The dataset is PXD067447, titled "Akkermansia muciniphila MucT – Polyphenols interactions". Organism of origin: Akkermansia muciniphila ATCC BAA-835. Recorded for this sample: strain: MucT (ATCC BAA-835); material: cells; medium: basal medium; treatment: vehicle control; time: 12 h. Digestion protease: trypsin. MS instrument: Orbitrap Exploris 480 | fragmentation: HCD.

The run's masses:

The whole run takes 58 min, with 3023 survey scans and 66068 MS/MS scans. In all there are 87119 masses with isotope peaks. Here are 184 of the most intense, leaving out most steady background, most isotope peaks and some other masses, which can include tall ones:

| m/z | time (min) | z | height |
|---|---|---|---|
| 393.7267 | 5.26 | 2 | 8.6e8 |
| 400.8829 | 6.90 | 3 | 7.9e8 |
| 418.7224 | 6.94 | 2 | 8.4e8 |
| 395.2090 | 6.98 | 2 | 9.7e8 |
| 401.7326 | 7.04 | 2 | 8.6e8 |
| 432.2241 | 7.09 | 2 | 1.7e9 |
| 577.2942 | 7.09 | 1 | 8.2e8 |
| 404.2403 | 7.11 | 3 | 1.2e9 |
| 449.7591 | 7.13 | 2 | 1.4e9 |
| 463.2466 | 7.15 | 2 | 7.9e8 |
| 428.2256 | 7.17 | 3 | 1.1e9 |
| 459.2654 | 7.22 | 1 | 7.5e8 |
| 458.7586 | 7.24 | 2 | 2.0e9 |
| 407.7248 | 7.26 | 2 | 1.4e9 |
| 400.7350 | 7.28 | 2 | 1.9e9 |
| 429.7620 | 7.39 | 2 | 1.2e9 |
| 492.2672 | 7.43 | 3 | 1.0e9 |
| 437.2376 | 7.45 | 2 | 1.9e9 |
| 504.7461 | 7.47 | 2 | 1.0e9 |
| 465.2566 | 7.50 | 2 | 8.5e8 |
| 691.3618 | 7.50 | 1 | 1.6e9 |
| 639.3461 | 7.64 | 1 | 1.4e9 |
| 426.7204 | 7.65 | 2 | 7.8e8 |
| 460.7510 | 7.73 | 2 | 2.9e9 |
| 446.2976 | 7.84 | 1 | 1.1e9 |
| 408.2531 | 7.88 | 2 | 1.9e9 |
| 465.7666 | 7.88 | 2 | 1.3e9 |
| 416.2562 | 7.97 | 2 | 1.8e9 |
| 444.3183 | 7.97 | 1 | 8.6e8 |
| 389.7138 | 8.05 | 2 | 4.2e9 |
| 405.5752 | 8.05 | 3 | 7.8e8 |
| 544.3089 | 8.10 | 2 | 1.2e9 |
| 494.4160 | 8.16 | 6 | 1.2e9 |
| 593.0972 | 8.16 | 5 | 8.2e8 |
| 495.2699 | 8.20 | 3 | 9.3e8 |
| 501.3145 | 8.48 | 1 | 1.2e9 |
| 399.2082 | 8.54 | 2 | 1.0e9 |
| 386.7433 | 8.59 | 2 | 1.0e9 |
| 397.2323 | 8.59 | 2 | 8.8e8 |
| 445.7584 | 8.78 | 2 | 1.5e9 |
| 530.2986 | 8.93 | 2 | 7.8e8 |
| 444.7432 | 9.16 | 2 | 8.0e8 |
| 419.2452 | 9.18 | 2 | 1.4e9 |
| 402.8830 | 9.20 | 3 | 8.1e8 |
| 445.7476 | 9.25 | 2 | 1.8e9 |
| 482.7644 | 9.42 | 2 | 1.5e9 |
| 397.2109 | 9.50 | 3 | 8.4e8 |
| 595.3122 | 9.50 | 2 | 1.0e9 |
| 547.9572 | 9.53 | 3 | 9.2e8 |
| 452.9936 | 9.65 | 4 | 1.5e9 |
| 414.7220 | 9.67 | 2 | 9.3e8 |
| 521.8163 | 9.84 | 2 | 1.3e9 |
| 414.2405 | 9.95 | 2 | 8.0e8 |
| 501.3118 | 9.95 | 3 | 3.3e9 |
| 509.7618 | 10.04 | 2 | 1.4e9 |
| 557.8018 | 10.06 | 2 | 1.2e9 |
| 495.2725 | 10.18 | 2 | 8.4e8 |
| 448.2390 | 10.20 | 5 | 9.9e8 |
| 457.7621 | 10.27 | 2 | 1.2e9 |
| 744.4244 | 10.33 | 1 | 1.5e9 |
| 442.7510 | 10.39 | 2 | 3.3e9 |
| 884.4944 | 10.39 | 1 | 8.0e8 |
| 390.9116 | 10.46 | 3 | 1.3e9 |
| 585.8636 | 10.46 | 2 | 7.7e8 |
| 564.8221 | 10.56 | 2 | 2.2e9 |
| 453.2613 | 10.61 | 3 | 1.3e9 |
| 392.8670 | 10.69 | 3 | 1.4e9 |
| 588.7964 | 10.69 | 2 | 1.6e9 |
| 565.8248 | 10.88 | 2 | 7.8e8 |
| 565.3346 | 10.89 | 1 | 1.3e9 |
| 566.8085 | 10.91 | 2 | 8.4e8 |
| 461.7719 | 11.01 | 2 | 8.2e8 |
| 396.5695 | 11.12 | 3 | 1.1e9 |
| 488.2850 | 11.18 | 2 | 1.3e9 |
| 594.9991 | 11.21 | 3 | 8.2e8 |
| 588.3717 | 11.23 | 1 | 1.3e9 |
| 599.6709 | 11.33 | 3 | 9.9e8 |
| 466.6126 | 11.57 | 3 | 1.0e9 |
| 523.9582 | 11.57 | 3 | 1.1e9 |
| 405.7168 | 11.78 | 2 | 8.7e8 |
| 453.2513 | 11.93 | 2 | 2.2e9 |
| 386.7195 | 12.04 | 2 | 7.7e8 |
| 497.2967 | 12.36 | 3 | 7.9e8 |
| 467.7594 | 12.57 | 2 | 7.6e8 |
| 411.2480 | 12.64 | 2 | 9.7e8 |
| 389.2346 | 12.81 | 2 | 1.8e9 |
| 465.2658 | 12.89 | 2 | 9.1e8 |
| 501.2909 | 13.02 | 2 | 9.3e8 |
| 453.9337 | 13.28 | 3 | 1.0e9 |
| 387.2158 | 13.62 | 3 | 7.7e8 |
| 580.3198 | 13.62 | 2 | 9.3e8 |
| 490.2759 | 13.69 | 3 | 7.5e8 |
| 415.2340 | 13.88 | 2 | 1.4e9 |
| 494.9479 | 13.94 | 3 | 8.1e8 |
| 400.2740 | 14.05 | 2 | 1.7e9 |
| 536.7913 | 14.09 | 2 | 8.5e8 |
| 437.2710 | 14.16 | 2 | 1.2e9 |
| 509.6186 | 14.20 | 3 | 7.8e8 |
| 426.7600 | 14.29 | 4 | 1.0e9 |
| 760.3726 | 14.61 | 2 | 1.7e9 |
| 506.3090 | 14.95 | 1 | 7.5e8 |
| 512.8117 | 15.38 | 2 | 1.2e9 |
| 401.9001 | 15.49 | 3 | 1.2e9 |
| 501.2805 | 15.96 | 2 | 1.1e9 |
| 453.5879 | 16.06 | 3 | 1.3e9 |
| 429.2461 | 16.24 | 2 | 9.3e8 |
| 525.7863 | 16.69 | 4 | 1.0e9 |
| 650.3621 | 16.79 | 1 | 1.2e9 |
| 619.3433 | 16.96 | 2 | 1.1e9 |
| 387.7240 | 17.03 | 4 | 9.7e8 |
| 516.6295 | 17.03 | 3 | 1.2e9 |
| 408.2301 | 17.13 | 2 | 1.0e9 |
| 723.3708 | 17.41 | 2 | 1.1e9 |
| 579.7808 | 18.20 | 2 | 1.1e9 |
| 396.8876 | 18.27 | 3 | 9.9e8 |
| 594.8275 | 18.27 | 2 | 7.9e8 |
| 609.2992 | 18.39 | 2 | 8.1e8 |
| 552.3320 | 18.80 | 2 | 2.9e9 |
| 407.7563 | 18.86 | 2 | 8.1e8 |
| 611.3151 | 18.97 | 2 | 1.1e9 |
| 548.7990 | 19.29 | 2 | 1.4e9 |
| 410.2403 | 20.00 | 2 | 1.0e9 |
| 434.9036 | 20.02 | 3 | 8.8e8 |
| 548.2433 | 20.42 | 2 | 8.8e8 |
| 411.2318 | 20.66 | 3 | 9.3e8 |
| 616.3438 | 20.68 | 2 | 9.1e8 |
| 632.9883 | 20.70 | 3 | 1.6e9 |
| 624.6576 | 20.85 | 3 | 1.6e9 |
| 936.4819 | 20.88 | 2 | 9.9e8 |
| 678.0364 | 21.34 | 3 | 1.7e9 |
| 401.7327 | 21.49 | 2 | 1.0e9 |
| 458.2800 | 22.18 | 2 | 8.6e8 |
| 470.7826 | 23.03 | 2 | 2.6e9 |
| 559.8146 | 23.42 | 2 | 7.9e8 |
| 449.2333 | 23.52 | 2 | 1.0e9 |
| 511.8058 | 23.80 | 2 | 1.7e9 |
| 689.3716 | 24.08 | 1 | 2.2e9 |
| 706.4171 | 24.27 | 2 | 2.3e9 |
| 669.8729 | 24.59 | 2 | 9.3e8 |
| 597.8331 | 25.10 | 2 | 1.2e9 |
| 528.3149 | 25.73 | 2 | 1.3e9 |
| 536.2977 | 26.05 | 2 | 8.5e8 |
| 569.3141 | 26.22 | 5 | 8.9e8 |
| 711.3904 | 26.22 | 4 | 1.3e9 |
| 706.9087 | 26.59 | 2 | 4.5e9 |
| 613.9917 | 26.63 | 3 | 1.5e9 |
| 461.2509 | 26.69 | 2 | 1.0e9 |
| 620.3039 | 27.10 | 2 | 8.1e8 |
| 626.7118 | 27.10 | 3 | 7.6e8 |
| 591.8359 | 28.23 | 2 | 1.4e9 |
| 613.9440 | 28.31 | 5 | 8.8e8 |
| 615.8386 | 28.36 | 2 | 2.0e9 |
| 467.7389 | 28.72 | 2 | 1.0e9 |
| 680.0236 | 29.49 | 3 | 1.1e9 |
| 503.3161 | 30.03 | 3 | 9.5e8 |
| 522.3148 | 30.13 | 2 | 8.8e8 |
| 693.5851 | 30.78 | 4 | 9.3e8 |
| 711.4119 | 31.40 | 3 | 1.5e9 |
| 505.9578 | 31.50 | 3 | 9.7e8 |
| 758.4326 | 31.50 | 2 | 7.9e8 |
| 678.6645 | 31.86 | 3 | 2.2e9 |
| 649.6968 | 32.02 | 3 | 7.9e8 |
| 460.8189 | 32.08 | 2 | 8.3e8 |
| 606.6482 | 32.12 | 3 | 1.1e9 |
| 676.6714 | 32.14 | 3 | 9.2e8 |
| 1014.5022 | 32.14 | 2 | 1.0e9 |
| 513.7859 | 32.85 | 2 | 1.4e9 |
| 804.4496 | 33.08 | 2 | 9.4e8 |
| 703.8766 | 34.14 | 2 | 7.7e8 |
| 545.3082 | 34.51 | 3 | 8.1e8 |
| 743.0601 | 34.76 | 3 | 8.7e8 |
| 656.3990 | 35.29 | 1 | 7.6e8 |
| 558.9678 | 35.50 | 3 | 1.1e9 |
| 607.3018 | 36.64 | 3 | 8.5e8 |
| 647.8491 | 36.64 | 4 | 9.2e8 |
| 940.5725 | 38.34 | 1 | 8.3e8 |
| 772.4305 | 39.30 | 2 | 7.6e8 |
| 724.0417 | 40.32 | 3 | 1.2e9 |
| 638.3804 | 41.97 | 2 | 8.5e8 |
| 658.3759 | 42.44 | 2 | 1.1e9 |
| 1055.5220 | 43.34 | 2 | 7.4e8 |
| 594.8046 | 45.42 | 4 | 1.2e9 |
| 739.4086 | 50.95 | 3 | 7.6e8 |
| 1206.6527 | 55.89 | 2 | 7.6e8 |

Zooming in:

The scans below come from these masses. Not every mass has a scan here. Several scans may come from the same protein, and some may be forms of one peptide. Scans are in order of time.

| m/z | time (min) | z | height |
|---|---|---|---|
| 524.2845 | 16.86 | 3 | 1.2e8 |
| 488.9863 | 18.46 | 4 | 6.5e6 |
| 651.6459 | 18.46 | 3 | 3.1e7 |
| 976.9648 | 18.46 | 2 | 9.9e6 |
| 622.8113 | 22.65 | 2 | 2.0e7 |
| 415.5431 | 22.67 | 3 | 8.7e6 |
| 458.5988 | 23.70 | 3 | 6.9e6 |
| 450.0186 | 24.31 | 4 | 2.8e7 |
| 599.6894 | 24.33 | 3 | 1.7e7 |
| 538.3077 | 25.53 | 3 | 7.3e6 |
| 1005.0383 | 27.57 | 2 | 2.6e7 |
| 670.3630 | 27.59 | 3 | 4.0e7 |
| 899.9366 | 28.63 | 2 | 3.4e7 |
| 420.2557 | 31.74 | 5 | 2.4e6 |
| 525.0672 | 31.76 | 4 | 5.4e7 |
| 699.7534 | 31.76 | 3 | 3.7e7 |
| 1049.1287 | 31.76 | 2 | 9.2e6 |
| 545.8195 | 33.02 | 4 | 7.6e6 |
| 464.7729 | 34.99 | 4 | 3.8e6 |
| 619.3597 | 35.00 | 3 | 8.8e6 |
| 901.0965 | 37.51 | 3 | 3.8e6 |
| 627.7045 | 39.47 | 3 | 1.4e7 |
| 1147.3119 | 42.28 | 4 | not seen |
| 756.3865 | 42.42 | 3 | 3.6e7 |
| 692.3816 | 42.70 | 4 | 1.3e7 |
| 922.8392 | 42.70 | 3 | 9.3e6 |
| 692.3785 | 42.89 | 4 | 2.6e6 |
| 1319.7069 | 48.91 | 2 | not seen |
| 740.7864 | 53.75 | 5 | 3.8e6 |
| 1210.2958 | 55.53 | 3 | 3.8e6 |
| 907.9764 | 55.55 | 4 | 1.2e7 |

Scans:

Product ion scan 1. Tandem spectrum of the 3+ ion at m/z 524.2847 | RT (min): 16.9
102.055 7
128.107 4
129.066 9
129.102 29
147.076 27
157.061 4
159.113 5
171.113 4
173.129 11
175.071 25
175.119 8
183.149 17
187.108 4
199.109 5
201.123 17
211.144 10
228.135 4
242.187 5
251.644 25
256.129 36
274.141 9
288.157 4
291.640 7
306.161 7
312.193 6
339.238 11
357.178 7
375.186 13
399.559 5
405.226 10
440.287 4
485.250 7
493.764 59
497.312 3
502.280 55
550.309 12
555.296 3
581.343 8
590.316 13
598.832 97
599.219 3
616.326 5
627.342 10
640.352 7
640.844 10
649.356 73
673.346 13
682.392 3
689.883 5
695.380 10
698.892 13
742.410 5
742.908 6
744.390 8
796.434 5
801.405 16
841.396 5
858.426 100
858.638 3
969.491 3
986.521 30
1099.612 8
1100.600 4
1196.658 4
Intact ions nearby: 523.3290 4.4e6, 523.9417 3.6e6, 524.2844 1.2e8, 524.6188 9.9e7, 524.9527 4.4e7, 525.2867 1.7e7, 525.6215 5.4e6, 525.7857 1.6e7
Identified fragments:
y9+ 858.426
y12++ 598.832
y13++ 649.356
y10++ 493.764
y4+ 502.280
b3-H2O+ 256.129
y10+ 986.521
a2+ 147.076
y4++ 251.644
b2+ 175.071
int(VT) 201.123
int(PL-CO) 183.149
y8+ 801.405
b4+ 375.186
y12-NH3++ 590.316
y14++ 698.892
y6+ 673.346
y11++ 550.309
int(PLK) 339.238
int(VT-CO) 173.129
int(PL) 211.144
y3+ 405.226
y13-NH3++ 640.844
int(GA) 129.066
b3+ 274.141
y11+ 1099.612
y7+ 744.390
y1+ 175.119
b4-H2O+ 357.178
y13-H2O++ 640.352
y2+ 306.161
y4-NH3+ 485.250
y15++ isotope 742.908
int(TPL) 312.193
y9-NH3+ 841.396
int(LK) 242.187
y15++ 742.410
int(SV-CO) 159.113
int(TP) 199.109
y5+ 616.326
y14-H2O++ 689.883
int(TP-CO) 171.113
int(SVT) 288.157
int(SV) 187.108
int(TPLK) 440.287
y12+ 1196.658
b2-H2O+ 157.061
y10-NH3+ 969.491
Candidates, best first:
#1 SSVTPLKGGAGNPVMR: very strong, 99%
Source protein: Trypsin-like protein serine protease typically periplasmic contain C-terminal PDZ domain-like protein (Amuc_0670, B2UPX2)

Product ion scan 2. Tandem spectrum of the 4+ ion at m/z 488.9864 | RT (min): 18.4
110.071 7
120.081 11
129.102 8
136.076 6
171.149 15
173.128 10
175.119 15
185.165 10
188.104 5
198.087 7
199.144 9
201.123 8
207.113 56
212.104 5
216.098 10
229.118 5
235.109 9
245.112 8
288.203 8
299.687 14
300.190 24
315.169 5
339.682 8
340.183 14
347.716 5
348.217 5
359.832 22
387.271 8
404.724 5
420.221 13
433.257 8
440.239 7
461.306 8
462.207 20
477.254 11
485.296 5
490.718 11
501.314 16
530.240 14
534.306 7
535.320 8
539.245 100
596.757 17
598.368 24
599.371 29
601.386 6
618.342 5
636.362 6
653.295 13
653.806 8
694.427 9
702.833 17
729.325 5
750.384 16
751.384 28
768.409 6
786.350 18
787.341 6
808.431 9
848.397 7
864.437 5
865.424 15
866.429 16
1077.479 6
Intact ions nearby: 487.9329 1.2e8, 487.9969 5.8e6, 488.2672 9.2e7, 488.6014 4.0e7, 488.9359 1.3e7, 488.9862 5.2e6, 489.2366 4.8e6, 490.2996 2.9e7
Identified fragments:
y11++ 539.245
a2+ 207.113
int(TVV) 300.190
y11+++ 359.832
y9++ 462.207
y8+ 786.350
y14++ 702.833
y12++ 596.757
int(VV-CO) 171.149
y1+ 175.119
y11-H2O++ 530.240
y4+ 420.221
y13++ 653.295
y10++ 490.718
imm. F 120.081
int(TV-CO) 173.128
int(NT) 216.098
b2+ 235.109
int(VV) 199.144
int(TV) 201.123
imm. H 110.071
int(NT-H2O) 198.087
y11+ 1077.479
int(ID) 229.118
y7+ 729.325
int(NT-CO) 188.104
Candidates, best first:
#1 SFNTVVIDPGHGGHDSGTR: very strong, 99%
Source protein: N-acetylmuramoyl-L-alanine amidase (Amuc_0664, B2UPW6)
Probably mixed in: RLYTTDNPNVLR (3+, m/z 487.93): y2+ 288.203, y3+ 387.271, b3+ 433.257, y4+ 501.314, b4+ 534.306, y5+ 598.368

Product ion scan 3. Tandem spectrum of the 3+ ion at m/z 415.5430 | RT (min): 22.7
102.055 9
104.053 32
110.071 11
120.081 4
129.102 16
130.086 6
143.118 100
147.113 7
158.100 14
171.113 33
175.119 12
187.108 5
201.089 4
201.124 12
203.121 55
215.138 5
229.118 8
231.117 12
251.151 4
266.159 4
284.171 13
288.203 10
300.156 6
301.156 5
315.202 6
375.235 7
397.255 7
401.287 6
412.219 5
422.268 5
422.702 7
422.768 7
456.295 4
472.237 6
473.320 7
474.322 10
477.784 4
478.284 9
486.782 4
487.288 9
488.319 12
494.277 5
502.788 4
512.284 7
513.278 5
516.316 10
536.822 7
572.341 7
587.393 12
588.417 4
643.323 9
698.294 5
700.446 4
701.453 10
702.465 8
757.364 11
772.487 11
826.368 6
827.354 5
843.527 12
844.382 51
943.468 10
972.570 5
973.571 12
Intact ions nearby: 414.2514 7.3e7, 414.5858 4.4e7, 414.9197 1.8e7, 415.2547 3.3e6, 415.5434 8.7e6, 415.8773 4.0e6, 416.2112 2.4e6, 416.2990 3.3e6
Identified fragments:
a2+ 143.118
int(MV-CO) 203.121
b2+ 171.113
imm. M 104.053
y1-H2O+ 129.102
y2+ 284.171
int(MV) 231.117
int(DL-CO) 201.124
y6+ 757.364
imm. H 110.071
y8+ 943.468
y5+ 643.323
int(DL) 229.118
y4+ 512.284
y3+ 397.255
y7++ 422.702
y1+ 147.113
y8++ 472.237
y1-NH3+ 130.086
y4-H2O+ 494.277
int(VS) 187.108
y2-H2O+ 266.159
int(LH) 251.151
Candidates, best first:
#1 GLMVSNMDLHK: very strong, 99%
Source protein: N-acetylmuramoyl-L-alanine amidase (Amuc_0664, B2UPW6)

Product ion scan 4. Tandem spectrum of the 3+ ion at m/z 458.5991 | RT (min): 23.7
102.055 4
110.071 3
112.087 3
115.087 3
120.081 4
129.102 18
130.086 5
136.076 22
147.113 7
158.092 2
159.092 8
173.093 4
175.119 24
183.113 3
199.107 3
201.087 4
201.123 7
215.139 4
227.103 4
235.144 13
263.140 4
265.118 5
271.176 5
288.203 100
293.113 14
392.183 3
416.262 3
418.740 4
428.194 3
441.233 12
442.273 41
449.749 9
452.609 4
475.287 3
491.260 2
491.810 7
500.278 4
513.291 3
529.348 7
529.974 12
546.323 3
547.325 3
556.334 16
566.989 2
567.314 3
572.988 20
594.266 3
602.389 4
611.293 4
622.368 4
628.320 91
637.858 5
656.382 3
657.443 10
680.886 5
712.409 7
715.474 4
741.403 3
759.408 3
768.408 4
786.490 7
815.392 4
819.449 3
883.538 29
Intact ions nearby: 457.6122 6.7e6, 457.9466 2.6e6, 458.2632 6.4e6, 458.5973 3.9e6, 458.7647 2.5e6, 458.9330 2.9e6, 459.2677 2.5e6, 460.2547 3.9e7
Identified fragments:
y2+ 288.203
y7++ 442.273
y7+ 883.538
y1+ 175.119
imm. Y 136.076
y9++ 556.334
int(YE) 293.113
a2+ 235.144
y5+ 657.443
y6+ 786.490
y4+ 529.348
y8++ 491.810
y10++ 637.858
y2-NH3+ 271.176
int(YE-CO) 265.118
b2+ 263.140
imm. E 102.055
int(PE) 227.103
y3+ 416.262
b3+ 392.183
imm. R-NH3 112.087
y9-H2O++ 547.325
int(PE-CO) 199.107
y1-NH3+ 158.092
Candidates, best first:
#1 VYEVPEKIQIR: very strong, 99%
Source protein: N-acetylmuramoyl-L-alanine amidase (Amuc_0664, B2UPW6)

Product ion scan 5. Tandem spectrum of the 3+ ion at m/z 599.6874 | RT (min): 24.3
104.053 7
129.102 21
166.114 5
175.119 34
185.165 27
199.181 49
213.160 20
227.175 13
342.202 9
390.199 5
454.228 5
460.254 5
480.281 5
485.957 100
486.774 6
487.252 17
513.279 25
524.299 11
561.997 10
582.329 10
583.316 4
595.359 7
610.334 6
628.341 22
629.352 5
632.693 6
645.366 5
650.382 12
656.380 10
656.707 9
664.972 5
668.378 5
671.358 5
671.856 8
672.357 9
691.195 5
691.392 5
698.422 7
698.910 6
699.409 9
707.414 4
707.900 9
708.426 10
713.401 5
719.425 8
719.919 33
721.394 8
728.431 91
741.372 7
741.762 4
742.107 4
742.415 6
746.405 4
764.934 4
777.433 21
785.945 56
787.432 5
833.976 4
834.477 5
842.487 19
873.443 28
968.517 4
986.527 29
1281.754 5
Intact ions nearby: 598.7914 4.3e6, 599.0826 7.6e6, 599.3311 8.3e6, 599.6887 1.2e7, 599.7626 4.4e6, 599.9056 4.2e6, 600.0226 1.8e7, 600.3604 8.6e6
Identified fragments:
y12+++ 485.957
y12++ 728.431
y13++ 785.945
a2+ 199.181
y1+ 175.119
y12-NH3++ 719.919
y13-NH3++ 777.433
y14++ 842.487
b2+ 227.175
y13+++ 524.299
y14+++ 561.997
b3+ 342.202
y12-H2O++ 719.425
y8-H2O++ 486.774
b11+ 1281.754
y14-NH3++ isotope 834.477
y2++ 166.114
y14-NH3++ 833.976
Candidates, best first:
#1 IIDPVLRPTYIANRR: strong, 90%
Source protein: N-acetylmuramoyl-L-alanine amidase (Amuc_0664, B2UPW6)

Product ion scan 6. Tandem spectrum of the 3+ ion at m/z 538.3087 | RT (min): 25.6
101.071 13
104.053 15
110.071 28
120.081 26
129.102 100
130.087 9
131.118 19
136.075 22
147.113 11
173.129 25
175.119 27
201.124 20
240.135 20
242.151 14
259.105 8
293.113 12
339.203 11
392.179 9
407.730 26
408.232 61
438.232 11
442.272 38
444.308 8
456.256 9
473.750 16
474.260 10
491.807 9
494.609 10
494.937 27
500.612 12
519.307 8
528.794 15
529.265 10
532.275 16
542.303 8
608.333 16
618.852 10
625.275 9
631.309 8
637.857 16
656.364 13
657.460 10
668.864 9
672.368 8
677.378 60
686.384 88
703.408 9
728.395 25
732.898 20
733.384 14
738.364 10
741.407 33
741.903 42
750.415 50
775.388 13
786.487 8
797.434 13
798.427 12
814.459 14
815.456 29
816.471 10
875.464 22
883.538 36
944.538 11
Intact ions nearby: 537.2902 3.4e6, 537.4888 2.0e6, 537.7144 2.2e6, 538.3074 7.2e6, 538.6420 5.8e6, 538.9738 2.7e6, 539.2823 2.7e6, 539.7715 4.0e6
Relative to scan 4, this peptide measures about 239.13 Da heavier. Shared peaks include scan 4's y1+, y6+, y7+, y7++, y8++ and y10++. Shifted by that mass: scan 4's b3+ to 631.309 (b5+ here).
Identified fragments:
y7++ 442.272
y7+ 883.538
y1+ 175.119
imm. Y 136.075
b2+ 240.135
y10++ 637.857
imm. Q 101.071
b3+ 339.203
y8++ 491.807
b5+ 631.309
y6+ 786.487
Candidates, best first:
#1 [Gln->pyro-Glu]-QKVYEVPEKIQIR: very strong, 99%
Source protein: N-acetylmuramoyl-L-alanine amidase (Amuc_0664, B2UPW6)

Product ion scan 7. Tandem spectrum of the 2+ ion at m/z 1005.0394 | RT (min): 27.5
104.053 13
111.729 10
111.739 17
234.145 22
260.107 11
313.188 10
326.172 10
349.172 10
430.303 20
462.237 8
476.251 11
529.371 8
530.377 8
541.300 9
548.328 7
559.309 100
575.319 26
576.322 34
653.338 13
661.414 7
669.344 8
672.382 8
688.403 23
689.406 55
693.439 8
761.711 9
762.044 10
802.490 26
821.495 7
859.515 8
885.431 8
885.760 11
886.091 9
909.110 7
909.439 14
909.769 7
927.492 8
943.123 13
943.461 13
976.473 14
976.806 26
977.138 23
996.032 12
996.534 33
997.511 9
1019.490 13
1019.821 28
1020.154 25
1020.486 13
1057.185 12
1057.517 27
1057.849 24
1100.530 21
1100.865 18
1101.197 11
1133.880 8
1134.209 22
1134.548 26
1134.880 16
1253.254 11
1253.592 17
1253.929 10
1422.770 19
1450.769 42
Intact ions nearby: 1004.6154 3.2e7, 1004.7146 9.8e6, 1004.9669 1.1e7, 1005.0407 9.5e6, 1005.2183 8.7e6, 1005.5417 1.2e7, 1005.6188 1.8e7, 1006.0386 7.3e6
Identified fragments:
y5+ 559.309
b15+ 1450.769
y2+ 234.145
a15+ 1422.770
b7+ 653.338
precursor-H2O++ 996.032
y3+ 349.172
int(PLD) 326.172
y5-H2O+ 541.300
b14++ 669.344
Candidates, best first:
#1 AGVRPGDVVESVNGIPLDSK: strong, 90%
Source protein: Trypsin-like protein serine protease typically periplasmic contain C-terminal PDZ domain-like protein (Amuc_0670, B2UPX2)

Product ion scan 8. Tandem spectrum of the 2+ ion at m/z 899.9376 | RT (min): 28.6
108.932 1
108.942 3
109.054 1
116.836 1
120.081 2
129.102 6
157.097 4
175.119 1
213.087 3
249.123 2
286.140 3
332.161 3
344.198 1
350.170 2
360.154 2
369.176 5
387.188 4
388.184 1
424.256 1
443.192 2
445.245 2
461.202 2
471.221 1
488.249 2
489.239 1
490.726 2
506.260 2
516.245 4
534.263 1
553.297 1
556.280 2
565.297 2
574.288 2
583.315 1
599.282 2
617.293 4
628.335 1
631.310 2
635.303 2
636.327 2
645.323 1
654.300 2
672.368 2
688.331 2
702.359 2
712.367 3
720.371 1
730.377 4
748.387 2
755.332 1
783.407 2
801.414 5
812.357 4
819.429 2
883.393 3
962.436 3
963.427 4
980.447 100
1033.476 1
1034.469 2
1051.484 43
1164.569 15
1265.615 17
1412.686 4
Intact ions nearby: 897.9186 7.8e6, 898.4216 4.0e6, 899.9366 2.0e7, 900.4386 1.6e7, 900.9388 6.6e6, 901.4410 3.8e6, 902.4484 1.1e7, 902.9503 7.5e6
Identified fragments:
y10+ 980.447
y11+ 1051.484
y13+ 1265.615
y12+ 1164.569
a2+ 129.102
b8-H2O+ 801.414
b4-H2O+ 369.176
b7-H2O+ 730.377
b2+ 157.097
y14+ 1412.686
b4+ 387.188
y8+ 812.357
b5-H2O+ 516.245
b6-H2O+ 617.293
y10-NH3+ 963.427
y10-H2O+ 962.436
y9+ 883.393
b3+ 286.140
int(TFT-H2O) 332.161
b6+ 635.303
b8+ 819.429
b7+ 748.387
int(TFT) 350.170
y10++ 490.726
int(TF) 249.123
imm. F 120.081
y1+ 175.119
y11-H2O+ 1033.476
y7+ 755.332
Candidates, best first:
#1 GVETFTLAPAGTSSSMSR: very strong, 99%
Source protein: N-acetylmuramoyl-L-alanine amidase (Amuc_0664, B2UPW6)

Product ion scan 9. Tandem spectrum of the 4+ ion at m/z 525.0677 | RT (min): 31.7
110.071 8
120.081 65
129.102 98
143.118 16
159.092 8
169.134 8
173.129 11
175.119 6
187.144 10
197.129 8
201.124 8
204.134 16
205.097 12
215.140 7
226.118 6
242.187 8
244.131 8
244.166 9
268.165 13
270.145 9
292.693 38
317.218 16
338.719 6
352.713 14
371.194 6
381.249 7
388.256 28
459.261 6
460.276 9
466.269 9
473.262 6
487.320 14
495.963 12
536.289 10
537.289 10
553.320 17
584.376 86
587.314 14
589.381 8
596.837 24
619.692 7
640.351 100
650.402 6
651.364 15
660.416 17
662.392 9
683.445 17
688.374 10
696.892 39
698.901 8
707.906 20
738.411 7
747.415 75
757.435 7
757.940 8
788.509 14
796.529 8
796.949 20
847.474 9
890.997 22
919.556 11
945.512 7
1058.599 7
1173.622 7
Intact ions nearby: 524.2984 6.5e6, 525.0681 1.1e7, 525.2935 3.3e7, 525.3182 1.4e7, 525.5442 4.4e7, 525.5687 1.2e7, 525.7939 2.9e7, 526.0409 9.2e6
Identified fragments:
y1-H2O+ 129.102
y6+ 584.376
imm. F 120.081
y6++ 292.693
y4+ 388.256
b13++ 707.906
b15-H2O++ 796.949
y7+ 683.445
y3+ 317.218
y2+ 204.134
b12++ 651.364
y5+ 487.320
b11++ 587.314
int(PVA) 268.165
y5++ 244.166
b2+ 242.187
y8+ 796.529
b14++ isotope 757.940
b13-H2O++ 698.901
b14++ 757.435
int(PVAL) 381.249
b10+ 1058.599
b11+ 1173.622
b9+ 945.512
y12++ 650.402
b9++ 473.262
Candidates, best first:
#1 LKNGKDAAFLDKLVPVALGK: very strong, 99%
Source protein: Trypsin-like protein serine protease typically periplasmic contain C-terminal PDZ domain-like protein (Amuc_0670, B2UPX2)
Probably mixed in: FGISTVTISSWMKASKAKR (4+, m/z 525.29): y1+ 175.119, b2+ 205.097, y5+ 589.381, y6+ 660.416, y7+ 788.509, y8+ 919.556

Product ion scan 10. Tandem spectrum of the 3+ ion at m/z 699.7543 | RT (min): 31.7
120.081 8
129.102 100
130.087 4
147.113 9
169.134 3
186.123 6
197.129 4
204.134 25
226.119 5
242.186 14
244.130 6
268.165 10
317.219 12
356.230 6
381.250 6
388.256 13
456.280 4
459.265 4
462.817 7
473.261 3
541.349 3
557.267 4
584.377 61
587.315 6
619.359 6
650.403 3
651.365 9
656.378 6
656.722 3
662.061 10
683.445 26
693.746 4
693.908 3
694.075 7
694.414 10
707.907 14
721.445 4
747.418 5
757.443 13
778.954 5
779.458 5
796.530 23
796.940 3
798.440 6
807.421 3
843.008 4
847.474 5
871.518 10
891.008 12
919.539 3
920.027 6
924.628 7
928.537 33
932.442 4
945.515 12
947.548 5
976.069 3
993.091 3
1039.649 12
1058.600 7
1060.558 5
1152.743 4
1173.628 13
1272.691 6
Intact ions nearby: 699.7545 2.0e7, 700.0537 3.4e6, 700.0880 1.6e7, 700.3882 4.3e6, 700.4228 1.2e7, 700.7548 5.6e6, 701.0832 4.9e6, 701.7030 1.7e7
Same neutral mass as scan 9, at another charge and at about the same time. Recurring here: that scan's b14++, y2+, y3+, y4+, y6+, y7+, y8+ and y12++.
Identified fragments:
y1-H2O+ 129.102
y6+ 584.377
y18++ 928.537
y7+ 683.445
y2+ 204.134
y8+ 796.530
b13++ 707.907
b2+ 242.186
b11+ 1173.628
y4+ 388.256
b14++ 757.443
b17++ 891.008
y3+ 317.219
y10+ 1039.649
b9+ 945.515
precursor-NH3+++ isotope 694.414
y17++ 871.518
y19+++ 662.061
int(PVA) 268.165
y1+ 147.113
b12++ 651.365
imm. F 120.081
b10+ 1058.600
y9++ 462.817
precursor-NH3+++ 694.075
y9+ 924.628
b3+ 356.230
int(KD) 244.130
int(PVAL) 381.250
y18-NH3++ 920.027
y18+++ 619.359
b6+ 656.378
b11++ 587.315
b8+ 798.440
y2-H2O+ 186.123
b18++ 947.548
y15++ isotope 779.458
y15++ 778.954
int(VP) 197.129
y1-NH3+ 130.087
precursor-H2O+++ 693.746
y16++ 843.008
y14++ 721.445
int(DKLV) 456.280
y11+ 1152.743
y18-H2O++ 919.539
b9++ 473.261
y12++ 650.403
int(VP-CO) 169.134
b19++ 976.069
b5+ 541.349
Candidates, best first:
#1 LKNGKDAAFLDKLVPVALGK: very strong, 99%
Source protein: Trypsin-like protein serine protease typically periplasmic contain C-terminal PDZ domain-like protein (Amuc_0670, B2UPX2)

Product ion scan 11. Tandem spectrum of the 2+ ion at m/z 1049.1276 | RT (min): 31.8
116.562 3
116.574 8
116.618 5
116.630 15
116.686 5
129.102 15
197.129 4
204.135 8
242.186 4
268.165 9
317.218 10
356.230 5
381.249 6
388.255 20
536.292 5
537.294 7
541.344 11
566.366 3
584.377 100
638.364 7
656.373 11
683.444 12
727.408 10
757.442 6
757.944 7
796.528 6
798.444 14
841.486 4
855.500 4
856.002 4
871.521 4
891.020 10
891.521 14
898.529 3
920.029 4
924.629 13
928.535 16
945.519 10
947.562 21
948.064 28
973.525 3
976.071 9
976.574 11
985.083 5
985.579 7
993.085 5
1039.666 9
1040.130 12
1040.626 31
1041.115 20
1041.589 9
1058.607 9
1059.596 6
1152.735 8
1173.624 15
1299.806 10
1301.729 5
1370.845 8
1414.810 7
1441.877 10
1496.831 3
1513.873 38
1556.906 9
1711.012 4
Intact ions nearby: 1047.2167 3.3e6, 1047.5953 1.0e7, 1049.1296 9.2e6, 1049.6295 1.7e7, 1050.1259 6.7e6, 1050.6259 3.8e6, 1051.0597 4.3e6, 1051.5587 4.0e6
Same neutral mass as scan 10, in a different charge state and at about the same time. Recurring here: scan 10's y4+, y6+, y7+, y8+, y9+, y11+, y17++ and y18++.
Identified fragments:
y6+ 584.377
b14+ 1513.873
b18++ isotope 948.064
b18++ 947.562
y4+ 388.255
y18++ 928.535
y1-H2O+ 129.102
b11+ 1173.624
b8+ 798.444
b17++ isotope 891.521
y9+ 924.629
precursor-H2O++ 1040.130
y7+ 683.444
b19++ isotope 976.574
b5+ 541.344
b6+ 656.373
b7+ 727.408
y12+ 1299.806
b17++ 891.020
b9+ 945.519
y3+ 317.218
y14+ 1441.877
int(PVA) 268.165
b10+ 1058.607
b19++ 976.071
y15+ 1556.906
y11+ 1152.735
y2+ 204.135
y13+ 1370.845
b13+ 1414.810
b6-H2O+ 638.364
b14++ isotope 757.944
int(PVAL) 381.249
y8+ 796.528
b14++ 757.442
b12+ 1301.729
b3+ 356.230
b16++ isotope 856.002
int(VP) 197.129
b16++ 855.500
y18-NH3++ 920.029
y17++ 871.521
b2+ 242.186
Candidates, best first:
#1 LKNGKDAAFLDKLVPVALGK: very strong, 99%
Source protein: Trypsin-like protein serine protease typically periplasmic contain C-terminal PDZ domain-like protein (Amuc_0670, B2UPX2)

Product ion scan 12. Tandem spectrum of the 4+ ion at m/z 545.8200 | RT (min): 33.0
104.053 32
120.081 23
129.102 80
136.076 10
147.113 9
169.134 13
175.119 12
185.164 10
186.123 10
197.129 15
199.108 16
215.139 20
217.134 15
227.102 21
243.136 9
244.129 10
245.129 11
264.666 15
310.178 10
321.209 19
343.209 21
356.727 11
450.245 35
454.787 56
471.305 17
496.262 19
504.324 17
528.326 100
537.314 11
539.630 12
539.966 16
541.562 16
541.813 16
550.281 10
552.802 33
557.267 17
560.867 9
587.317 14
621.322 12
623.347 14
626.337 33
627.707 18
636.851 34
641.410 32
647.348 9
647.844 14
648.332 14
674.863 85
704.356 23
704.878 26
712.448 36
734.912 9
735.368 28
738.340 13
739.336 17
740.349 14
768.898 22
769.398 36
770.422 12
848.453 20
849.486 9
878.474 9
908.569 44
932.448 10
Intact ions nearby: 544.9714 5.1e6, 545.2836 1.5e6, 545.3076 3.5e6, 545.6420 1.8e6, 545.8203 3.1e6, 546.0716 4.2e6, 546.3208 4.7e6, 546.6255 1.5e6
Identified fragments:
y5+ 528.326
y9++ 454.787
y9+ 908.569
y7+ 712.448
b12++ 636.851
y6+ 641.410
imm. F 120.081
y3+ 343.209
y6++ 321.209
y18+++ 627.707
y10++ 504.324
y4+ 471.305
b6+ 557.267
precursor-NH3++++ 541.562
precursor-NH3++++ isotope 541.813
y5++ 264.666
b11++ 587.317
y1+ 175.119
y7++ 356.727
b9+ 932.448
b14++ 734.912
y11++ 560.867
Candidates, best first:
#1 NGKDAAFLDKLVPVALGKAPR: very strong, 99%
Source protein: Trypsin-like protein serine protease typically periplasmic contain C-terminal PDZ domain-like protein (Amuc_0670, B2UPX2)

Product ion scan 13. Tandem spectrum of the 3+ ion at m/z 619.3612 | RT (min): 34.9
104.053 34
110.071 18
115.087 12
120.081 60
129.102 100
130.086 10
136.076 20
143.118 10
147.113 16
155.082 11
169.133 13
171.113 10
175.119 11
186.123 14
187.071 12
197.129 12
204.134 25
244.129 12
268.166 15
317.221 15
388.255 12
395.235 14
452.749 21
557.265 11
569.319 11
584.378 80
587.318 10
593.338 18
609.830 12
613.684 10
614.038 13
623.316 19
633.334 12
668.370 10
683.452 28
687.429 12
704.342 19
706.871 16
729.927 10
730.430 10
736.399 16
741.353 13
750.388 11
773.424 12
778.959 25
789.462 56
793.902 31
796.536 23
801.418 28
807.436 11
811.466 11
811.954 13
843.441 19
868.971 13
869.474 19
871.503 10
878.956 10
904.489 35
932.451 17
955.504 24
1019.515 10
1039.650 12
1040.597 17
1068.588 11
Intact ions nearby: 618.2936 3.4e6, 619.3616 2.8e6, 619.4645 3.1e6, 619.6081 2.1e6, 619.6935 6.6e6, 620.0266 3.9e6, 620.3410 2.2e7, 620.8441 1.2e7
Against scan 11, the neutral mass is about 241.18 Da lighter. The peaks in common include that scan's y2+, y3+, y4+, y6+, y7+, y8+ and y17++. Shifted by that mass: scan 11's b8+ to 557.265 (b6+ here), b9+ to 704.342 (b7+ here), b11+ to 932.451 (b9+ here).
Identified fragments:
y1-H2O+ 129.102
y6+ 584.378
imm. F 120.081
y7+ 683.452
y15++ 778.959
y2+ 204.134
y8+ 796.536
b7+ 704.342
b9+ 932.451
y1+ 147.113
int(PVA) 268.166
y3+ 317.221
y2-H2O+ 186.123
y4+ 388.255
y10+ 1039.650
b6+ 557.265
b11++ 587.318
y17++ 871.503
precursor-NH3+++ 613.684
y1-NH3+ 130.086
Candidates, best first:
#1 NGKDAAFLDKLVPVALGK: very strong, 99%
Source protein: Trypsin-like protein serine protease typically periplasmic contain C-terminal PDZ domain-like protein (Amuc_0670, B2UPX2)
Probably mixed in: EGFPAIAETFR (2+, m/z 619.32): y1+ 175.119, b2+ 187.071, y5+ 623.316, y6+ 736.399, y7+ 807.436, y8+ 904.489

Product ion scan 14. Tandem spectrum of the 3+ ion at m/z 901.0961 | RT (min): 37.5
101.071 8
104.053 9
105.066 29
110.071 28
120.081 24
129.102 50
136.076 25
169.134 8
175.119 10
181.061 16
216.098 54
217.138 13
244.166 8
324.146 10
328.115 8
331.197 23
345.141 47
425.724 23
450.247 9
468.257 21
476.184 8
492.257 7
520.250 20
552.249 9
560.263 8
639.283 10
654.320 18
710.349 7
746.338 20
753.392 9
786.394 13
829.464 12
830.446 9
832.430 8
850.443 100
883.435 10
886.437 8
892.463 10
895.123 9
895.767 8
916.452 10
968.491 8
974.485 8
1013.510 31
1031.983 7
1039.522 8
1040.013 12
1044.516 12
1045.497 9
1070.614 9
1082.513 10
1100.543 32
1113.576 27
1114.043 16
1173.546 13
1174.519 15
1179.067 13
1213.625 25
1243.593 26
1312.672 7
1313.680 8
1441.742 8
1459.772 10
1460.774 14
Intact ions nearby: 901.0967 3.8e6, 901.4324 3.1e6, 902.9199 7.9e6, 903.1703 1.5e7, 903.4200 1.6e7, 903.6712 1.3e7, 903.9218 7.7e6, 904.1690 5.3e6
Identified fragments:
y8+ 850.443
b2+ 216.098
y1-H2O+ 129.102
b3+ 345.141
y10+ 1100.543
y9+ 1013.510
imm. H 110.071
y21++ 1243.593
imm. Y 136.076
y11+ 1213.625
imm. F 120.081
y3+ 331.197
y8++ 425.724
y4+ 468.257
int(PVADH) 520.250
y6+ 654.320
y13+ isotope 1460.774
y20++ 1179.067
y18++ 1040.013
y13+ 1459.772
y10-H2O+ 1082.513
imm. M 104.053
y7+ 753.392
y4-H2O+ 450.247
b4+ 476.184
y12+ isotope 1313.680
y8-H2O+ 832.430
imm. Q 101.071
b3-NH3+ 328.115
y17++ 974.485
y13-H2O+ 1441.742
y12+ 1312.672
Candidates, best first:
#1 SQEMFMNN[Deamidated]MKFVLSYPVADHPSK: weak, 40%
#2 SQEMFMN[Deamidated]NMKFVLSYPVADHPSK: weak, 40%
Source protein: N-acetylmuramoyl-L-alanine amidase (Amuc_0664, B2UPW6)

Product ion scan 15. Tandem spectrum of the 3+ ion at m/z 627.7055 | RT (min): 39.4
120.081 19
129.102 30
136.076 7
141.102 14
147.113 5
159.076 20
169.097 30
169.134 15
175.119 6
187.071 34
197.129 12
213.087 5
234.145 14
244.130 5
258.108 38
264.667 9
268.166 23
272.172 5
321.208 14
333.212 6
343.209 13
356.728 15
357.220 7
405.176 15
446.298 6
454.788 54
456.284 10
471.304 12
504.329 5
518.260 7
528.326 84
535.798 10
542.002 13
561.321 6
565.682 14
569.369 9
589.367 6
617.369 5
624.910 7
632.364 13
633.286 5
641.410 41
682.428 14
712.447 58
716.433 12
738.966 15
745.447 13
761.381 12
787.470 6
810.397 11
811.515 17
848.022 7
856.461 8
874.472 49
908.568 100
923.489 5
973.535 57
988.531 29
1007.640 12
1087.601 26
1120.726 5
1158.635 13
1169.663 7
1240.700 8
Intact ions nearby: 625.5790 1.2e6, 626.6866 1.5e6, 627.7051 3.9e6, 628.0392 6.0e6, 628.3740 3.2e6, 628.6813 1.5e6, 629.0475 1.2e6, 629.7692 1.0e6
Compared with scan 12, the neutral mass is about 299.16 Da lighter. The peaks in common include scan 12's y5+, y5++, y6+, y6++, y7+, y7++, y9+ and y9++. Moved by the same mass: scan 12's b6+ to 258.108 (b3+ here), b9+ to 633.286 (b6+ here).
Identified fragments:
y9+ 908.568
y5+ 528.326
y7+ 712.447
b9+ 973.535
y9++ 454.788
b8+ 874.472
y6+ 641.410
b3+ 258.108
b2+ 187.071
int(AP) 169.097
int(PVA) 268.166
a2+ 159.076
imm. F 120.081
y8+ 811.515
b4+ 405.176
y14++ 738.966
int(VP-CO) 169.134
y7++ 356.728
int(AP-CO) 141.102
y16+++ 565.682
y13++ 682.428
y6++ 321.208
y3+ 343.209
y15+++ 542.002
y10+ 1007.640
y4+ 471.304
int(VP) 197.129
b7+ 761.381
int(DKLV) 456.284
b10++ 535.798
y5++ 264.667
b12+ 1240.700
b8-H2O+ 856.461
b5+ 518.260
y12++ 624.910
b11+ 1169.663
y16++ 848.022
y1+ 175.119
y2+ 272.172
int(DK) 244.130
b6+ 633.286
y11+ 1120.726
Candidates, best first:
#1 DAAFLDKLVPVALGKAPR: very strong, 99%
Source protein: Trypsin-like protein serine protease typically periplasmic contain C-terminal PDZ domain-like protein (Amuc_0670, B2UPX2)

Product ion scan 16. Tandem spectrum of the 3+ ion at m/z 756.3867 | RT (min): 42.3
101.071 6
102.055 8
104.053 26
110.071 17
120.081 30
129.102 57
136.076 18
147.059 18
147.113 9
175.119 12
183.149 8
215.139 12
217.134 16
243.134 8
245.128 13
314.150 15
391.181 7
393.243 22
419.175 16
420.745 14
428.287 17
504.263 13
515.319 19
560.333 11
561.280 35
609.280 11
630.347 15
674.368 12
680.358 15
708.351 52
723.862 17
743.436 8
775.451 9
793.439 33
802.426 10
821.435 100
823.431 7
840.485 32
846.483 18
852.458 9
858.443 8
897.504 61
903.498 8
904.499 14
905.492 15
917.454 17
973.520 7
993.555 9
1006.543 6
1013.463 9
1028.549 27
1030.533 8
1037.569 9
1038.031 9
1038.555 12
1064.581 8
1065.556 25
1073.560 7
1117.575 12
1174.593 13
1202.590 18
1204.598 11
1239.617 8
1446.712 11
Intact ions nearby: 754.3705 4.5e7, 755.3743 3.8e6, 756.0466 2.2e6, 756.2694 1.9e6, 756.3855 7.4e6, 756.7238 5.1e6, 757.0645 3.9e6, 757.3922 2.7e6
Identified fragments: no ion series assigned
Candidates, best first: none found

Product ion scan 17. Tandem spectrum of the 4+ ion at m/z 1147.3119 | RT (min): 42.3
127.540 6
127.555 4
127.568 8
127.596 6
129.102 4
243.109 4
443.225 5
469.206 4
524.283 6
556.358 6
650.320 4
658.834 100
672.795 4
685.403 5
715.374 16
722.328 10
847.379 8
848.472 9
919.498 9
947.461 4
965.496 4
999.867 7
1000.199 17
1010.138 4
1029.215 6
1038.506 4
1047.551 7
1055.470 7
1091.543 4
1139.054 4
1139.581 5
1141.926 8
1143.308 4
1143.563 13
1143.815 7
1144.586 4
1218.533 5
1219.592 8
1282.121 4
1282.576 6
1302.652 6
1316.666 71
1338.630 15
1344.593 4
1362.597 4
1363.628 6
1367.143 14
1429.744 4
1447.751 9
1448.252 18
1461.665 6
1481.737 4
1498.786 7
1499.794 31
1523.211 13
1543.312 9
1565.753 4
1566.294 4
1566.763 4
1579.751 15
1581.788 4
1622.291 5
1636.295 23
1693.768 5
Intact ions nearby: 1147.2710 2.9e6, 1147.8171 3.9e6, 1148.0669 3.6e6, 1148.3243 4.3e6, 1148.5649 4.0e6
Identified fragments: no ion series assigned
Candidates, best first: no reliable match

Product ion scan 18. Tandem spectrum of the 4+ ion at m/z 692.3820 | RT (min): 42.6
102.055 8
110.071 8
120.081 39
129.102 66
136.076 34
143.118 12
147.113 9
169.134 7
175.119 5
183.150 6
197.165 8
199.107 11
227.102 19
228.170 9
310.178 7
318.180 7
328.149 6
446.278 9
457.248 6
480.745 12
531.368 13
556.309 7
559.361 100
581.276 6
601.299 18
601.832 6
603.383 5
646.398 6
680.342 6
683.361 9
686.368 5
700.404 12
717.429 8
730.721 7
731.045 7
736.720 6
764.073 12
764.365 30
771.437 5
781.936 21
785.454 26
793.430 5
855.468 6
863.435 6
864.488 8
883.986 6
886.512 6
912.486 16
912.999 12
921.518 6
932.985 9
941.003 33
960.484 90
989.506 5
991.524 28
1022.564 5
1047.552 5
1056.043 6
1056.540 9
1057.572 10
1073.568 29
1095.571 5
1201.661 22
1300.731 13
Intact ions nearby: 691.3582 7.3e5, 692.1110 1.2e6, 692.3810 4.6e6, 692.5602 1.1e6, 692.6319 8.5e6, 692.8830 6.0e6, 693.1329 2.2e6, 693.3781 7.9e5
Identified fragments:
b5+ 559.361
y8+ 960.484
y1-H2O+ 129.102
imm. F 120.081
imm. Y 136.076
y17++ 941.003
y6+ 764.365
y9+ 1073.568
y18++ 991.524
b7+ 785.454
y10+ 1201.661
y13++ 781.936
int(PE) 227.102
y5+ 601.299
y16++ 912.486
y11+ 1300.731
a5+ 531.368
y12++ 700.404
y8++ 480.745
int(PE-CO) 199.107
b11+ 1057.572
int(VK) 228.170
y9-NH3+ 1056.540
y1+ 147.113
b4+ 446.278
imm. E 102.055
y2+ 310.178
int(FLG) 318.180
y20+++ 736.720
y7+ 863.435
y14++ 855.468
y15++ 883.986
y19++ 1056.043
int(PET) 328.149
b8+ 886.512
y3+ 457.248
y20-H2O++ 1095.571
y22+++ 793.430
Candidates, best first:
#1 KFLGLPETGGGFYVVKLPVYGSFYK: very strong, 99%
Source protein: Trypsin-like protein serine protease typically periplasmic contain C-terminal PDZ domain-like protein (Amuc_0670, B2UPX2)

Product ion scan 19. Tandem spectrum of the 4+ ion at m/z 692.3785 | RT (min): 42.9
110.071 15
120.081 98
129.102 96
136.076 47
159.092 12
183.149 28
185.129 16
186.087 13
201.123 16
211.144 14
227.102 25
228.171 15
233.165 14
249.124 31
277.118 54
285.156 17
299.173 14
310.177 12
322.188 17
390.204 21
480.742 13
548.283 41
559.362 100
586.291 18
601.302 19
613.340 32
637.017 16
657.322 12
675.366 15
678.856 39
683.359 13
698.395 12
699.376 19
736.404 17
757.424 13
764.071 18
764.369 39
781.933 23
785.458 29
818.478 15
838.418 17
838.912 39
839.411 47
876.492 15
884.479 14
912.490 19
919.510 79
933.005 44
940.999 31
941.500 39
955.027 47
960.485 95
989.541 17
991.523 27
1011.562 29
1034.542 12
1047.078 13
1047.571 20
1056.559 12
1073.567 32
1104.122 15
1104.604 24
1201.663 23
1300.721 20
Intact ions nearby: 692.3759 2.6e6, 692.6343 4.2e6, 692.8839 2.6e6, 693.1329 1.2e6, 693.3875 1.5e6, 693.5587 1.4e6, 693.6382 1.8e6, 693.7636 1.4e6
The same precursor as scan 18 and at about the same time. The peaks in common include that scan's y8++, y9+, y10+, y11+, y13++, y16++, y17++ and y18++.
Identified fragments:
b5+ 559.362
imm. F 120.081
y1-H2O+ 129.102
y8+ 960.485
imm. Y 136.076
y6+ 764.369
y17++ isotope 941.500
y9+ 1073.567
y17++ 940.999
b7+ 785.458
y18++ 991.523
y10+ 1201.663
y13++ 781.933
y11+ 1300.721
y5+ 601.302
y16++ 912.490
y8++ 480.742
y2+ 310.177
Candidates, best first:
#1 KFLGLPETGGGFYVVKLPVYGSFYK: very strong, 99%
Source protein: Trypsin-like protein serine protease typically periplasmic contain C-terminal PDZ domain-like protein (Amuc_0670, B2UPX2)

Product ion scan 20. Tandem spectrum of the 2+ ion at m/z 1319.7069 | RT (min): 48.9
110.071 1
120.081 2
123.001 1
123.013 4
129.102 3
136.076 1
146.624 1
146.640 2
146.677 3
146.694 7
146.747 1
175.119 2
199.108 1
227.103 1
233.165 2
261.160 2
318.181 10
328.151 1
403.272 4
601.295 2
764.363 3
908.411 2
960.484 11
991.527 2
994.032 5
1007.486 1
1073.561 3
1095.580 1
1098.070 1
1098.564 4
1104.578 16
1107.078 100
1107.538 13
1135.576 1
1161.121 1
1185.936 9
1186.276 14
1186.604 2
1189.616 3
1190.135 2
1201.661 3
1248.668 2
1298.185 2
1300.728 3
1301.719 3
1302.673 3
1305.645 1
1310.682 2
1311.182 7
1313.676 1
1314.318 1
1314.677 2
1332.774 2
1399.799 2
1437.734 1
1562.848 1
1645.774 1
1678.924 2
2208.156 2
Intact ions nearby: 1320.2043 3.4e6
Against scan 19, this peptide measures about 128.09 Da lighter. Shared peaks include scan 19's y5+, y6+, y8+, y9+, y10+, y11+ and y18++.
Identified fragments:
y20++ 1104.578
y8+ 960.484
b3+ 318.181
precursor-NH3++ 1311.182
y9+ 1073.561
y10+ 1201.661
y6+ 764.363
y1-H2O+ 129.102
y22++ 1189.616
y11+ 1300.728
y5+ 601.295
y18++ 991.527
b2+ 261.160
b16+ 1678.924
precursor-H2O++ 1310.682
a2+ 233.165
imm. F 120.081
y12+ 1399.799
y20+ 2208.156
y20-H2O++ 1095.580
imm. Y 136.076
y13+ 1562.848
int(PET) 328.151
y21++ 1161.121
b14+ 1437.734
Candidates, best first:
#1 FLGLPETGGGFYVVKLPVYGSFYK: very strong, 99%
Source protein: Trypsin-like protein serine protease typically periplasmic contain C-terminal PDZ domain-like protein (Amuc_0670, B2UPX2)

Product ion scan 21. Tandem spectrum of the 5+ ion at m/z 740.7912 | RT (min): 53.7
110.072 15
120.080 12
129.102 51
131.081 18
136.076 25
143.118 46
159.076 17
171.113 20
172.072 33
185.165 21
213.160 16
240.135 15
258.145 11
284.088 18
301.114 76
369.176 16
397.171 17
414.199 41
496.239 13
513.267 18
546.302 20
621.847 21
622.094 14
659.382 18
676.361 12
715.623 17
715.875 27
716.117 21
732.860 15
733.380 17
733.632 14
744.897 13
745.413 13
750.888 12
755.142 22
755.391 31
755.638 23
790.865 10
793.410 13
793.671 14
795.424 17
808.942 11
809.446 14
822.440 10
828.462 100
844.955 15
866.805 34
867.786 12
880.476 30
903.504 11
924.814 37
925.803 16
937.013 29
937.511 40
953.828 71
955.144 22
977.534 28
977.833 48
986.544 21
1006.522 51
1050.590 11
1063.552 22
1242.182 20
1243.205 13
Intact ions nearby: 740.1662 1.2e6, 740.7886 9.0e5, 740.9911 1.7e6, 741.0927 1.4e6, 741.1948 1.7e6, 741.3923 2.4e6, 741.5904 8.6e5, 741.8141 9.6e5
Identified fragments:
y22+++ 828.462
b3+ 301.114
y25+++ 953.828
b20++ 1006.522
int(GL-CO) 143.118
b4+ 414.199
y16++ isotope 937.511
y24+++ 924.814
y23+++ 866.805
b2+ 172.072
y15++ 880.476
y16++ 937.013
y17-H2O++ 977.534
int(LV-CO) 185.165
y17++ 986.544
int(GL) 171.113
int(RFLE) 546.302
y22++ 1242.182
int(SA-CO) 131.081
b3-NH3+ 284.088
b5+ 513.267
b4-NH3+ 397.171
int(SA) 159.076
y13++ 795.424
int(LV) 213.160
y14++ 844.955
int(GLS-H2O) 240.135
imm. H 110.072
b5-NH3+ 496.239
y12++ 744.897
y6-H2O+ 745.413
imm. F 120.080
y11++ 676.361
int(GLS) 258.145
y18++ 1050.590
Candidates, best first:
#1 GNELVGLSASC[Propionamide]DPSAQKVLAVTHTMISRFLEQAR: very weak, 35%
Source protein: Trypsin-like protein serine protease typically periplasmic contain C-terminal PDZ domain-like protein (Amuc_0670, B2UPX2), if the peptide is right

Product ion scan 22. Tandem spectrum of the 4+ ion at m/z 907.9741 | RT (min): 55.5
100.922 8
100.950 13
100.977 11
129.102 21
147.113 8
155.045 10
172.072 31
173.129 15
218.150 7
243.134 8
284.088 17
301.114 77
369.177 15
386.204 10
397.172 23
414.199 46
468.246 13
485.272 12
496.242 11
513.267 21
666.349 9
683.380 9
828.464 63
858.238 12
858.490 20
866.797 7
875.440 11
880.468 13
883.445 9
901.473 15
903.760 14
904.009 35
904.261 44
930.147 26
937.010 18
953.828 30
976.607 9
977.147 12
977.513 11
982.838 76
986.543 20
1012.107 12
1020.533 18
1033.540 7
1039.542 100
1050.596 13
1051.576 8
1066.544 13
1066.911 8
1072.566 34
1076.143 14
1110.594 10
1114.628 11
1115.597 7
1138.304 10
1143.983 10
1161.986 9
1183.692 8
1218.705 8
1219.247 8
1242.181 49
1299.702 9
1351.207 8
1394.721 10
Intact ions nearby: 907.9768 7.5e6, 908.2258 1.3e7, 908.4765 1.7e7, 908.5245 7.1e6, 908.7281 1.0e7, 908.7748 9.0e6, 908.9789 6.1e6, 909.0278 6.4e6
Identified fragments:
y29+++ 1039.542
b3+ 301.114
y27+++ 982.838
y22+++ 828.464
y22++ 1242.181
b4+ 414.199
y30+++ 1072.566
b2+ 172.072
y26+++ 953.828
y25+++ 930.147
b4-NH3+ 397.172
b5+ 513.267
y17++ 986.543
b21++ 1020.533
y16++ 937.010
b3-NH3+ 284.088
y15++ 880.468
y18++ 1050.596
a5+ 485.272
y19++ 1114.628
b5-NH3+ 496.242
a4+ 386.204
y25++ 1394.721
b2-NH3+ 155.045
b7-NH3+ 666.349
y23++ 1299.702
b7+ 683.380
y24++ 1351.207
int(EL) 243.134
y23+++ 866.797
Candidates, best first:
#1 GNELVGLSASCDPSAQKVLAVTHTMISRFLEQAR: strong, 90%
Source protein: Trypsin-like protein serine protease typically periplasmic contain C-terminal PDZ domain-like protein (Amuc_0670, B2UPX2)

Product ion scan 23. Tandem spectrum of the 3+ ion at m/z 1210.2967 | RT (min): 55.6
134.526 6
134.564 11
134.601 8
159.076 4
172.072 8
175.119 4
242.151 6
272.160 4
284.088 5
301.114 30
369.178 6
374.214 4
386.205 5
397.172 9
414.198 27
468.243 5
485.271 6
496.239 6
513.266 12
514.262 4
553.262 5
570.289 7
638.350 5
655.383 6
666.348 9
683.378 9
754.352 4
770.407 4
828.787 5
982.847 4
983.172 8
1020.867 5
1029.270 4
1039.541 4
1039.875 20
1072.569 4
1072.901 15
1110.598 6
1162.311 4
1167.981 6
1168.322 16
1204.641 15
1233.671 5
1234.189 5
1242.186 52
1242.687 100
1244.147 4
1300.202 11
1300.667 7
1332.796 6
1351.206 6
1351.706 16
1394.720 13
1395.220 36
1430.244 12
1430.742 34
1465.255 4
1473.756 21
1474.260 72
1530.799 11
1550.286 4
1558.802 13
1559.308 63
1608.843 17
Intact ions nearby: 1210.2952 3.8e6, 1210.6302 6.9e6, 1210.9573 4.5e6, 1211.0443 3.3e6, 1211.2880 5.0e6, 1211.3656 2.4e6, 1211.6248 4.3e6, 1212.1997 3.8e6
Same neutral mass as scan 22, at another charge and at about the same time. Shared peaks include scan 22's b2+, b3+, b4+, b5+, b7+, y22++, y24++ and y25++.
Identified fragments:
y22++ isotope 1242.687
y22++ 1242.186
y25++ isotope 1395.220
y26++ isotope 1430.742
b3+ 301.114
b4+ 414.198
y27++ 1473.756
y11+ 1351.706
y25++ 1394.720
y29++ 1558.802
b5+ 513.266
y26++ 1430.244
b4-NH3+ 397.172
b7+ 683.378
b7-NH3+ 666.348
b2+ 172.072
b6+ 570.289
y24++ 1351.206
a5+ 485.271
b5-NH3+ 496.239
a4+ 386.205
b3-NH3+ 284.088
b6-NH3+ 553.262
y22-NH3++ 1233.671
b8+ 770.407
y29-NH3++ 1550.286
y3+ 374.214
int(LSA) 272.160
y1+ 175.119
y27-NH3++ 1465.255
Candidates, best first:
#1 GNELVGLSASCDPSAQKVLAVTHTMISRFLEQAR: strong, 90%
Source protein: Trypsin-like protein serine protease typically periplasmic contain C-terminal PDZ domain-like protein (Amuc_0670, B2UPX2)

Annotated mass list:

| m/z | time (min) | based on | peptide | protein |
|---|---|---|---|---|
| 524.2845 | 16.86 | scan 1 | SSVTPLKGGAGNPVMR | Trypsin-like protein serine protease typically periplasmic contain C-terminal PDZ domain-like protein (B2UPX2) |
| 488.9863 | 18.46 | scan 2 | SFNTVVIDPGHGGHDSGTR | N-acetylmuramoyl-L-alanine amidase (B2UPW6) |
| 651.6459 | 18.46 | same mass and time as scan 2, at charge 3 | SFNTVVIDPGHGGHDSGTR | N-acetylmuramoyl-L-alanine amidase (B2UPW6) |
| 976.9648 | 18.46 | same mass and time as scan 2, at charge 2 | SFNTVVIDPGHGGHDSGTR | N-acetylmuramoyl-L-alanine amidase (B2UPW6) |
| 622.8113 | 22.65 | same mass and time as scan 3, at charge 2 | GLMVSNMDLHK | N-acetylmuramoyl-L-alanine amidase (B2UPW6) |
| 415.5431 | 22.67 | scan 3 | GLMVSNMDLHK | N-acetylmuramoyl-L-alanine amidase (B2UPW6) |
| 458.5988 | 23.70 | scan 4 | VYEVPEKIQIR | N-acetylmuramoyl-L-alanine amidase (B2UPW6) |
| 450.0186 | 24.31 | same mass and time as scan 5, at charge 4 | IIDPVLRPTYIANRR | N-acetylmuramoyl-L-alanine amidase (B2UPW6) |
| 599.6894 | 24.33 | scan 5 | IIDPVLRPTYIANRR | N-acetylmuramoyl-L-alanine amidase (B2UPW6) |
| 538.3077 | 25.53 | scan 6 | [Gln->pyro-Glu]-QKVYEVPEKIQIR | N-acetylmuramoyl-L-alanine amidase (B2UPW6) |
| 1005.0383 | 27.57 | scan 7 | AGVRPGDVVESVNGIPLDSK | Trypsin-like protein serine protease typically periplasmic contain C-terminal PDZ domain-like protein (B2UPX2) |
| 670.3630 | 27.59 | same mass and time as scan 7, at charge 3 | AGVRPGDVVESVNGIPLDSK | Trypsin-like protein serine protease typically periplasmic contain C-terminal PDZ domain-like protein (B2UPX2) |
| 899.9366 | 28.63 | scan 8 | GVETFTLAPAGTSSSMSR | N-acetylmuramoyl-L-alanine amidase (B2UPW6) |
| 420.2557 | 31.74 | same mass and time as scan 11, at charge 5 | LKNGKDAAFLDKLVPVALGK | Trypsin-like protein serine protease typically periplasmic contain C-terminal PDZ domain-like protein (B2UPX2) |
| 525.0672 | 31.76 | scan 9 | LKNGKDAAFLDKLVPVALGK | Trypsin-like protein serine protease typically periplasmic contain C-terminal PDZ domain-like protein (B2UPX2) |
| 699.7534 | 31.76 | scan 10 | LKNGKDAAFLDKLVPVALGK | Trypsin-like protein serine protease typically periplasmic contain C-terminal PDZ domain-like protein (B2UPX2) |
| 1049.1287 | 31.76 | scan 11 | LKNGKDAAFLDKLVPVALGK | Trypsin-like protein serine protease typically periplasmic contain C-terminal PDZ domain-like protein (B2UPX2) |
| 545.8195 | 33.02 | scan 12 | NGKDAAFLDKLVPVALGKAPR | Trypsin-like protein serine protease typically periplasmic contain C-terminal PDZ domain-like protein (B2UPX2) |
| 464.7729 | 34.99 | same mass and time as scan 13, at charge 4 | NGKDAAFLDKLVPVALGK | Trypsin-like protein serine protease typically periplasmic contain C-terminal PDZ domain-like protein (B2UPX2) |
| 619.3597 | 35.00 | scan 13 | NGKDAAFLDKLVPVALGK | Trypsin-like protein serine protease typically periplasmic contain C-terminal PDZ domain-like protein (B2UPX2) |
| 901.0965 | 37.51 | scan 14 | SQEMFMNN[Deamidated]MKFVLSYPVADHPSK (uncertain) | N-acetylmuramoyl-L-alanine amidase (B2UPW6) |
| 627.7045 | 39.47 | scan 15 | DAAFLDKLVPVALGKAPR | Trypsin-like protein serine protease typically periplasmic contain C-terminal PDZ domain-like protein (B2UPX2) |
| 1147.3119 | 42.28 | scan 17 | no label | - |
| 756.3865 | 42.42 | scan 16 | no label | - |
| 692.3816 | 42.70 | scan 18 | KFLGLPETGGGFYVVKLPVYGSFYK | Trypsin-like protein serine protease typically periplasmic contain C-terminal PDZ domain-like protein (B2UPX2) |
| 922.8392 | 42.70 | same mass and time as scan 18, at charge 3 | KFLGLPETGGGFYVVKLPVYGSFYK | Trypsin-like protein serine protease typically periplasmic contain C-terminal PDZ domain-like protein (B2UPX2) |
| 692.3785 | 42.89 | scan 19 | KFLGLPETGGGFYVVKLPVYGSFYK | Trypsin-like protein serine protease typically periplasmic contain C-terminal PDZ domain-like protein (B2UPX2) |
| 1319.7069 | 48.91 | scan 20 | FLGLPETGGGFYVVKLPVYGSFYK | Trypsin-like protein serine protease typically periplasmic contain C-terminal PDZ domain-like protein (B2UPX2) |
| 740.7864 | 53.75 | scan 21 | GNELVGLSASC[Propionamide]DPSAQKVLAVTHTMISRFLEQAR (only a guess) | Trypsin-like protein serine protease typically periplasmic contain C-terminal PDZ domain-like protein (B2UPX2), if the peptide is right |
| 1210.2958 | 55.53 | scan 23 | GNELVGLSASCDPSAQKVLAVTHTMISRFLEQAR | Trypsin-like protein serine protease typically periplasmic contain C-terminal PDZ domain-like protein (B2UPX2) |
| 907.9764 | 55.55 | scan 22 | GNELVGLSASCDPSAQKVLAVTHTMISRFLEQAR | Trypsin-like protein serine protease typically periplasmic contain C-terminal PDZ domain-like protein (B2UPX2) |

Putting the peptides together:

- Scans 1, 7, 9, 10, 11, 12, 13, 15, 18, 19, 20, 22 and 23: 9 peptides of Trypsin-like protein serine protease typically periplasmic contain C-terminal PDZ domain-like protein (Amuc_0670, B2UPX2). These scans cover residues 137-159, 204-253 and 277-321 of its 526 residues. Scan 21 may belong here too.
- Scans 2, 3, 4, 5, 6, 8 and 14: 7 peptides of N-acetylmuramoyl-L-alanine amidase (Amuc_0664, B2UPW6). These scans cover residues 60-72, 77-144 and 213-230 of its 339 residues.